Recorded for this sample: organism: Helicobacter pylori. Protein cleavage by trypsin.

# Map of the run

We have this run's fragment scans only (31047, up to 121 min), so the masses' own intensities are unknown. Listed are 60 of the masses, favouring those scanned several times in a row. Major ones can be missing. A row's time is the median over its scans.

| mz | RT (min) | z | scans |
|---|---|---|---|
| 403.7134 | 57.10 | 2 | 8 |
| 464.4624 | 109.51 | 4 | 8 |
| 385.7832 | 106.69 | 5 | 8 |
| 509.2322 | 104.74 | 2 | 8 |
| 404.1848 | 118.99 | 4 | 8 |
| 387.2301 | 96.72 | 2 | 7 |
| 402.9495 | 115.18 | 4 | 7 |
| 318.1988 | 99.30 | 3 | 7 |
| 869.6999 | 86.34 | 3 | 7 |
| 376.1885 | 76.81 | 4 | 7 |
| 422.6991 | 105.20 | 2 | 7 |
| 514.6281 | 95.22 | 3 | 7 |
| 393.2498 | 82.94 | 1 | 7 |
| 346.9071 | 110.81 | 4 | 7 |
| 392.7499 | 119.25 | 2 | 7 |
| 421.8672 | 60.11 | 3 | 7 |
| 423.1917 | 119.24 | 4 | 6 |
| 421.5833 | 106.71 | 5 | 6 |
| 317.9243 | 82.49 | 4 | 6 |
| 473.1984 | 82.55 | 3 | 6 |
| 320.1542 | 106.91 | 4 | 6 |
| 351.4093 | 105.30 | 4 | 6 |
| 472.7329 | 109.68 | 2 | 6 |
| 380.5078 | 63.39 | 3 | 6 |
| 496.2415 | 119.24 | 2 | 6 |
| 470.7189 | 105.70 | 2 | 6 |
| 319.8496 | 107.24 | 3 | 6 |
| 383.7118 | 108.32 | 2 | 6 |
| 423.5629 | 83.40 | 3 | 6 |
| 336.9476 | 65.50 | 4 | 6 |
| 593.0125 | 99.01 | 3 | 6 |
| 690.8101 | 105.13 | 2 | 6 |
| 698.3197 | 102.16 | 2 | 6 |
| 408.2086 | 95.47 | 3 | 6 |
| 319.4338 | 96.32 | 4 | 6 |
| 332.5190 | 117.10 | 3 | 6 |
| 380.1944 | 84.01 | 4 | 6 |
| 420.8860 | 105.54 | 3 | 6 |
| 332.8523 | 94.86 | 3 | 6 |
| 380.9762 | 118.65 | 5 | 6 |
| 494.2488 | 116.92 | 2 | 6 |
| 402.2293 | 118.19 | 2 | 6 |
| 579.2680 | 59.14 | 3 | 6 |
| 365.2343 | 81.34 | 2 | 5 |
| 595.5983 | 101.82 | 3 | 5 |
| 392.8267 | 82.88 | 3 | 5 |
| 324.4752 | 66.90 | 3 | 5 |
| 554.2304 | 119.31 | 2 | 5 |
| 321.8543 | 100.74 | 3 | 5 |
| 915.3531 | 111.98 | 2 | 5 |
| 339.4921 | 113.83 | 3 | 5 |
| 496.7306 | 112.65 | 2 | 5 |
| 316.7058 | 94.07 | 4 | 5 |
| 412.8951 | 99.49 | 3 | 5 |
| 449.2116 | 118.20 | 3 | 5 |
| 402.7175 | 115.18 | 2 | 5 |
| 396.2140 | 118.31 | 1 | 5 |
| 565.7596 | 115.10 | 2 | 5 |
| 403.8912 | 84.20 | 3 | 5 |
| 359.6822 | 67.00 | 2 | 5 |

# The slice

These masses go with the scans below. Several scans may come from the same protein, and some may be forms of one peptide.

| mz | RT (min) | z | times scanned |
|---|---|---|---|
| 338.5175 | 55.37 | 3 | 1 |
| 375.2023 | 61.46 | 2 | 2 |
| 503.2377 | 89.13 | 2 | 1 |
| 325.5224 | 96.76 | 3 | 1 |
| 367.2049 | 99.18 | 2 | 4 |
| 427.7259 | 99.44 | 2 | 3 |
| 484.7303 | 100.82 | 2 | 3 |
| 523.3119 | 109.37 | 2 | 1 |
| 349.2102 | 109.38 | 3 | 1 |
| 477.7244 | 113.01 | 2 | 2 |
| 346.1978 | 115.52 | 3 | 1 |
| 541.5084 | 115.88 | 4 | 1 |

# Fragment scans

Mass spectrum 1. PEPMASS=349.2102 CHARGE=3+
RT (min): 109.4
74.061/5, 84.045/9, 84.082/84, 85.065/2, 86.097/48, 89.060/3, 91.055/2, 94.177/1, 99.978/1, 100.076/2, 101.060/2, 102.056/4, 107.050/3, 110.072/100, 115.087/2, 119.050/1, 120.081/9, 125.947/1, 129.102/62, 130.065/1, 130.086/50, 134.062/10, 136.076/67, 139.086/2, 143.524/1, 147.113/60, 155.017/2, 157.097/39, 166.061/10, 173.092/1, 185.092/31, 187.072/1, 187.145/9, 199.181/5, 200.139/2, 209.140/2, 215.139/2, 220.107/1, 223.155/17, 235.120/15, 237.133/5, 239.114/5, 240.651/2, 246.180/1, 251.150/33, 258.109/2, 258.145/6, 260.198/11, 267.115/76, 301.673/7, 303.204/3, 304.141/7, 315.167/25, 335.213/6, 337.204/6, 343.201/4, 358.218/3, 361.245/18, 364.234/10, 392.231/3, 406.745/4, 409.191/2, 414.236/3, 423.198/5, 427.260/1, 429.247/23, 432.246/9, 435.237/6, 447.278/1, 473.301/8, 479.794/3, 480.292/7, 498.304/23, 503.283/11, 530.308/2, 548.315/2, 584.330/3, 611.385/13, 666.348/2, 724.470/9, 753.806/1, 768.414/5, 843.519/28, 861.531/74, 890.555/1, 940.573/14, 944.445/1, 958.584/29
Peak assignments:
147.113  y1 +K
74.061  y1++
260.198  y2 +L
361.245  y3 +T
498.304  y4 +H
611.385  y5 +I
724.470  y6 +L
861.531  y7 +H
958.584  y8 +P
479.794  y8++
185.092  b2 +SP
435.237  b4 +HL
548.315  b5 +I
129.102  y1-H2O
130.086  y1-NH3
480.292  y4-H2O
240.651  y4-H2O++
843.519  y7-H2O
940.573  y8-H2O
304.141  b3-H2O
530.308  b5-H2O
768.414  b7-H2O
157.097  a2
343.201  precursor-H2O+++
187.145  internal TL-CO
215.139  internal TL
223.155  internal HL-CO
235.120  internal PH
239.114  internal HT
251.150  internal HL
364.234  internal HLI
84.082  imm. K-NH3
86.097  imm. L/I
110.072  imm. H
First choice: SPHLIHTLK [0.99]

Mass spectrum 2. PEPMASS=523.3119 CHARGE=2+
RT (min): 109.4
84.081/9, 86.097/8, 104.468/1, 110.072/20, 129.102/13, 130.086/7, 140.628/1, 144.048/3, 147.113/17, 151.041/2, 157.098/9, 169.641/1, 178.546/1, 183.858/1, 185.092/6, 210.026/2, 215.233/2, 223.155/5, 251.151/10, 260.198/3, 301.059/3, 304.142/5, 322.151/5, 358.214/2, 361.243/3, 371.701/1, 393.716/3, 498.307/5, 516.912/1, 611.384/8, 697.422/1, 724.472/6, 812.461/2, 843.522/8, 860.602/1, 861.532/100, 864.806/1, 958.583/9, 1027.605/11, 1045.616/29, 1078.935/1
The same neutral mass as scan 1, at another charge and at about the same time. Recurring here: that scan's y1, y2, y3, y4, y5, y6, y7 and y8.
Peak assignments:
147.113  y1 +K
260.198  y2 +L
361.243  y3 +T
498.307  y4 +H
611.384  y5 +I
724.472  y6 +L
861.532  y7 +H
958.583  y8 +P
185.092  b2 +SP
322.151  b3 +H
393.716  b7++
129.102  y1-H2O
130.086  y1-NH3
843.522  y7-H2O
304.142  b3-H2O
157.098  a2
1045.616  precursor
223.155  internal HL-CO
251.151  internal HL
84.081  imm. K-NH3
86.097  imm. L/I
110.072  imm. H
First choice: SPHLIHTLK [0.99]

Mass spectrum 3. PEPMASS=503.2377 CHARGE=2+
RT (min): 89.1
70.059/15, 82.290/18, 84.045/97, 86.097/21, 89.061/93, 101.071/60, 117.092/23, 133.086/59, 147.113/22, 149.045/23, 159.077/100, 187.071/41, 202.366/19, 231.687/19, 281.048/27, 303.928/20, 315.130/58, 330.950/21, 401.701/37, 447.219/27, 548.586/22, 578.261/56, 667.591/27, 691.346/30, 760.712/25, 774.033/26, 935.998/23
Peak assignments:
147.113  y1 +K
447.219  y4 +ADN
578.261  y5 +M
691.346  y6 +I
187.071  b2 +DA
315.130  b3 +Q
159.077  a2
84.045  imm. Q-NH3
86.097  imm. L/I
101.071  imm. Q
First choice: DAQIMADNK [0.99]

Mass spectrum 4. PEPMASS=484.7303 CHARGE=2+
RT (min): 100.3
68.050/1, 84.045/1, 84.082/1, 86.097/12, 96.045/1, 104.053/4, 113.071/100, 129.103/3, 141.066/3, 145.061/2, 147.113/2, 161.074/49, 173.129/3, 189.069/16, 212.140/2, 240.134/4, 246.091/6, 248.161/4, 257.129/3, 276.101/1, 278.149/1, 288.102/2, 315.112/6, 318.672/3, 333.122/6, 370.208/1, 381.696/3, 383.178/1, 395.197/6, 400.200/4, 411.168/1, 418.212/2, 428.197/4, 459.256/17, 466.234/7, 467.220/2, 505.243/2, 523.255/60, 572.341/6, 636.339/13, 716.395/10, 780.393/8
Peak assignments:
147.113  y1 +K
248.161  y2 +T
395.197  y3 +M(ox)
466.234  y4 +A
523.255  y5 +G
636.339  y6 +I
318.672  y6++
780.393  y8 +GS
189.069  b2 +GM
246.091  b3 +G
333.122  b4 +S
129.103  y1-H2O
459.256  y5-CH4SO
505.243  y5-H2O
572.341  y6-CH4SO
716.395  y8-CH4SO
381.696  y8-H2O++
315.112  b4-H2O
428.197  b5-H2O
161.074  a2
145.061  internal GS
276.101  internal MGS
84.082  imm. K-NH3
86.097  imm. L/I
104.053  imm. M
First choice: GMGSIGAM(ox)TK [0.99]

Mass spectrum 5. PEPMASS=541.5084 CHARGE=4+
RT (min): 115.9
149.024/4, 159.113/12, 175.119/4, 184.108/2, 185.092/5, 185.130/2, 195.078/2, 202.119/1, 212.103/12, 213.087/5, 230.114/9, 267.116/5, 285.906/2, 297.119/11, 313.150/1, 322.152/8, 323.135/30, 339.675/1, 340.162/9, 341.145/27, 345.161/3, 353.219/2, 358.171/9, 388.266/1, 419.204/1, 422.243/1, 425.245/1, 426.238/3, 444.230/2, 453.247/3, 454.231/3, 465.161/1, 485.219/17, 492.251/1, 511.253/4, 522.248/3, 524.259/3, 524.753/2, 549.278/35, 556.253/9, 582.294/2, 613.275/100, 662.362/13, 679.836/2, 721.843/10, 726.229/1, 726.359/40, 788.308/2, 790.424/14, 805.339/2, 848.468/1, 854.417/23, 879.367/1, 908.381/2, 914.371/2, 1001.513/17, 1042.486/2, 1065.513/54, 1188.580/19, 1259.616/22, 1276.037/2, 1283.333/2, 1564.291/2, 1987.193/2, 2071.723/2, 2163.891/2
Peak assignments:
202.119  y5+++
1188.580  y10
1259.616  y11 +A
679.836  y12++ +V
185.130  b2 +IA
345.161  b3 +C(cam)
444.230  b4 +V
805.339  b7 +SNC(cam)
788.308  b7-NH3
First choice: IAC(cam)VSNC(cam)VAPC(cam)NRGEEAKK [0.90]

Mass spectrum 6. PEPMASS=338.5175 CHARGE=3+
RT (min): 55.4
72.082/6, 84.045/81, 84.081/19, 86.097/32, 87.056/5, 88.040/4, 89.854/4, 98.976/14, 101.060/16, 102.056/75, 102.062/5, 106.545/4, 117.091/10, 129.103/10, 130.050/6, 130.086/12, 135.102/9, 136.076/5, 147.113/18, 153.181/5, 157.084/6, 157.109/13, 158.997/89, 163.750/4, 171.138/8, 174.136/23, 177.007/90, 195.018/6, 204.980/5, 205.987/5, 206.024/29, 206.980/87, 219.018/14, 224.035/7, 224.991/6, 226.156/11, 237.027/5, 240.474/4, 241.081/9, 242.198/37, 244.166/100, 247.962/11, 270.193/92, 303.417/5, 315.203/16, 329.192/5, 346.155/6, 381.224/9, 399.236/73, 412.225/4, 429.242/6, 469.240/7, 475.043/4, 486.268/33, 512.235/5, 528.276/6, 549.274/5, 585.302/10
Peak assignments:
147.113  y1 +K
244.166  y2 +P
315.203  y3 +A
429.242  y4 +N
486.268  y5 +G
270.193  b2 +RI
399.236  b3 +E
528.276  b4 +E
585.302  b5 +G
129.103  y1-H2O
130.086  y1-NH3
226.156  y2-H2O
469.240  y5-NH3
381.224  b3-H2O
242.198  a2
84.045  imm. E-H2O
84.081  imm. K-NH3
86.097  imm. L/I
87.056  imm. N
102.056  imm. E
First choice: RIEEGNAPK [0.99]

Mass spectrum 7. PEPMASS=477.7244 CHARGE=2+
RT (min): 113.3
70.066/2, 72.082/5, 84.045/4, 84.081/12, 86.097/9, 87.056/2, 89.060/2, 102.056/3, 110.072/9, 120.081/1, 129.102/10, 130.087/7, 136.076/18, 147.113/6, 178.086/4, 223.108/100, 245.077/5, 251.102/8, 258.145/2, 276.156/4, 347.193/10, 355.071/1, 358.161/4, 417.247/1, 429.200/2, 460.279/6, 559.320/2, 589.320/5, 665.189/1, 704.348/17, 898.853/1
Peak assignments:
147.113  y1 +K
276.156  y2 +E
347.193  y3 +A
460.279  y4 +I
589.320  y5 +E
704.348  y6 +D
251.102  b2 +SY
129.102  y1-H2O
130.087  y1-NH3
258.145  y2-H2O
223.108  a2
245.077  internal DE
358.161  internal DEI
429.200  internal DEIA
84.045  imm. E-H2O
84.081  imm. K-NH3
86.097  imm. L/I
102.056  imm. E
136.076  imm. Y
First choice: SYDEIAEK [0.99]

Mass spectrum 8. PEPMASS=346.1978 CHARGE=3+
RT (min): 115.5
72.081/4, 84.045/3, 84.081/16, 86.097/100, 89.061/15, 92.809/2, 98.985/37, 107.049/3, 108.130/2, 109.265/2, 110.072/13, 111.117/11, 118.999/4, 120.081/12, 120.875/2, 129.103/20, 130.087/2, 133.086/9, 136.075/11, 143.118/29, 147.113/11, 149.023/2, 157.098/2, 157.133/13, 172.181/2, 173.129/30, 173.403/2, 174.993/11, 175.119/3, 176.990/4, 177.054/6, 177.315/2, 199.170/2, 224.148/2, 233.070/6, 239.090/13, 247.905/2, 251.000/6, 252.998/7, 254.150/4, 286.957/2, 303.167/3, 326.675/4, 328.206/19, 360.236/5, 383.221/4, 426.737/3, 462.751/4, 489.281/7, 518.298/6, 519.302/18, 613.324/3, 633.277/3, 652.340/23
Peak assignments:
147.113  y1 +K
360.236  y3 +GR
489.281  y4 +E
652.340  y5 +Y
326.675  y5++
383.221  y6++ +L
426.737  y7++ +S
129.103  y1-H2O
130.087  y1-NH3
254.150  b3-H2O
157.133  a2
84.045  imm. E-H2O
84.081  imm. K-NH3
86.097  imm. L/I
136.075  imm. Y
First choice: LASLYEGRK [0.99]

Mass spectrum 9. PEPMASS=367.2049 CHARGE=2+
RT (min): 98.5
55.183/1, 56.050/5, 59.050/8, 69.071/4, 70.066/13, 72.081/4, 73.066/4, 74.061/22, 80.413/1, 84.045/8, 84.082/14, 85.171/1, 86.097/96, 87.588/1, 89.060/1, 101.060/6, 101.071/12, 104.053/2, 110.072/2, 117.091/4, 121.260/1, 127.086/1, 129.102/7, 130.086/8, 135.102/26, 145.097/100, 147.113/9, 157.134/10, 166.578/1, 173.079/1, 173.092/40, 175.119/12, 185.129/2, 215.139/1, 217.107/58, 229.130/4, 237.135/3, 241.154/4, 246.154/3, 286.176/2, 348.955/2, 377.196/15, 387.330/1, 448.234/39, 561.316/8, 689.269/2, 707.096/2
Peak assignments:
175.119  y1 +R
246.154  y2 +A
377.196  y3 +M
448.234  y4 +A
561.316  y5 +I
173.092  b2 +TA
286.176  b3 +I
229.130  y2-NH3
74.061  a1
145.097  a2
157.134  internal AI-CO
185.129  internal AI
86.097  imm. L/I
104.053  imm. M
First choice: TAIAMAR [0.95]

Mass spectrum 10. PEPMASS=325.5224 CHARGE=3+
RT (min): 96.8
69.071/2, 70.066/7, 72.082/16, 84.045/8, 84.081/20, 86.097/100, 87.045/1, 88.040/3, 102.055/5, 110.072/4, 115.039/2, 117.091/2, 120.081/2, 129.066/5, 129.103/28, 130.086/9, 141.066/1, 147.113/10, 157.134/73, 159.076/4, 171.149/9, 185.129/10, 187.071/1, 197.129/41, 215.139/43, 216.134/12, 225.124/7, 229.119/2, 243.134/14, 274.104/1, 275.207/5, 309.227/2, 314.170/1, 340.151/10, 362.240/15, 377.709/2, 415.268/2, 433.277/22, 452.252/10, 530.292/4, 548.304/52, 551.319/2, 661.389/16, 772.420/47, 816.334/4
Peak assignments:
147.113  y1 +K
275.207  y2 +K
362.240  y3 +S
433.277  y4 +A
548.304  y5 +D
661.389  y6 +I
185.129  b2 +AL
314.170  b3 +E
129.103  y1-H2O
130.086  y1-NH3
415.268  y4-H2O
530.292  y5-H2O
772.420  y7-H2O
157.134  a2
141.066  internal AS-H2O
159.076  internal AS
187.071  internal DA
215.139  internal LE-CO
216.134  internal SK
225.124  internal LE-H2O
229.119  internal ID
243.134  internal LE
274.104  internal DAS
84.045  imm. E-H2O
84.081  imm. K-NH3
86.097  imm. L/I
88.040  imm. D
102.055  imm. E
First choice: ALEIDASKK [0.99]

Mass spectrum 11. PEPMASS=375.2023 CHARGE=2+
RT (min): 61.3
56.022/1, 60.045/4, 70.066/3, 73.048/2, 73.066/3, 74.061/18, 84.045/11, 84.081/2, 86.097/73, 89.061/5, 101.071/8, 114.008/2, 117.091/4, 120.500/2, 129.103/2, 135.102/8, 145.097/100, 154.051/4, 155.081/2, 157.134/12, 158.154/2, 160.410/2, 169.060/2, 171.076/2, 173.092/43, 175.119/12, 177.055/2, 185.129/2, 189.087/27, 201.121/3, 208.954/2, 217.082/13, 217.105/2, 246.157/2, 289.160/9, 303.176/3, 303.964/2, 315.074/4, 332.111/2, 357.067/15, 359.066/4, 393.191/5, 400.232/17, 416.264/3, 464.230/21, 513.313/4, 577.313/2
Relative to scan 9, this peptide measures about 15.99 Da heavier. Recurring here: that scan's b2, y1 and y2. Shifted by that mass: that scan's y3 to 393.191, y4 to 464.230, y5 to 577.313.
Peak assignments:
175.119  y1 +R
246.157  y2 +A
393.191  y3 +M(ox)
464.230  y4 +A
577.313  y5 +I
289.160  y5++
173.092  b2 +TA
400.232  y4-CH4SO
513.313  y5-CH4SO
155.081  b2-H2O
74.061  a1
145.097  a2
157.134  internal AI-CO
185.129  internal AI
86.097  imm. L/I
First choice: TAIAM(ox)AR [0.99]

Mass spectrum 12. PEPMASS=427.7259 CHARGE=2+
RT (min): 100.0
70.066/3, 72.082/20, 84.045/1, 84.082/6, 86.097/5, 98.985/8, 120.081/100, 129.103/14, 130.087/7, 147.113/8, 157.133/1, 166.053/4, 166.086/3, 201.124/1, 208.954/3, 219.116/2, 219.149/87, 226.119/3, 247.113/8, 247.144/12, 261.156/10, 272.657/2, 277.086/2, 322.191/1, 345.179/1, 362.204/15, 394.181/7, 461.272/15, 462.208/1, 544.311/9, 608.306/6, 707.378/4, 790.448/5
Peak assignments:
147.113  y1 +K
261.156  y2 +N
362.204  y3 +T
461.272  y4 +V
608.306  y5 +M(ox)
707.378  y6 +V
247.144  b2 +FV
394.181  b3 +M(ox)
129.103  y1-H2O
130.087  y1-NH3
345.179  y3-NH3
544.311  y5-CH4SO
219.149  a2
201.124  internal VT
219.116  internal VM(ox)-CO
247.113  internal VM(ox)
72.082  imm. V
84.082  imm. K-NH3
120.081  imm. F
First choice: FVM(ox)VTNK [0.99]

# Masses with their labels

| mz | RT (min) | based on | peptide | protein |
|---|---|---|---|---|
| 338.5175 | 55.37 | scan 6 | RIEEGNAPK | 2-nitropropane dioxygenase (A0A1Q9J9N6) |
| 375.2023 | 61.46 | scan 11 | TAIAM(ox)AR | guaB |
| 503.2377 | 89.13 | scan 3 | DAQIMADNK | dnaE |
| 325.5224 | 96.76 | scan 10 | ALEIDASKK | Iron ABC transporter substrate-binding protein (A0A1A9HCY4) |
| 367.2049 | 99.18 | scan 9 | TAIAMAR | guaB |
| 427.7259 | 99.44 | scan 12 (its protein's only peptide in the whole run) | FVM(ox)VTNK | rdxA (rests on one peptide) |
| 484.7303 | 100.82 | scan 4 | GMGSIGAM(ox)TK | guaB |
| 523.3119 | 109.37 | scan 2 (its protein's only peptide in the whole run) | SPHLIHTLK | UDP-2,3-diacylglucosamine diphosphatase (A0A7Z6SSN3) (rests on one peptide) |
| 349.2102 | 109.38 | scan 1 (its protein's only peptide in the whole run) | SPHLIHTLK | UDP-2,3-diacylglucosamine diphosphatase (A0A7Z6SSN3) (rests on one peptide) |
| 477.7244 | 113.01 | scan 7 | SYDEIAEK | rpoA |
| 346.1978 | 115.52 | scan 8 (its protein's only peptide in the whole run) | LASLYEGRK | UDP-N-acetylmuramoyl-tripeptide--D-alanyl-D-alanine ligase (A0ABD7CD65) (rests on one peptide) |
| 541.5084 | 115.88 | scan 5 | IAC(cam)VSNC(cam)VAPC(cam)NRGEEAKK | 2-nitropropane dioxygenase (A0A1Q9J9N6) |

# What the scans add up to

- Scans 4, 9 and 11: 2 peptides of Inosine-5'-monophosphate dehydrogenase (guaB, P56088). These scans cover residues 56-62 and 382-391 of its 481 residues.
- Scans 5 and 6: 2 peptides of 2-nitropropane dioxygenase (BIZ48_03970, A0A1Q9J9N6). These scans cover residues 289-316 of its 363 residues.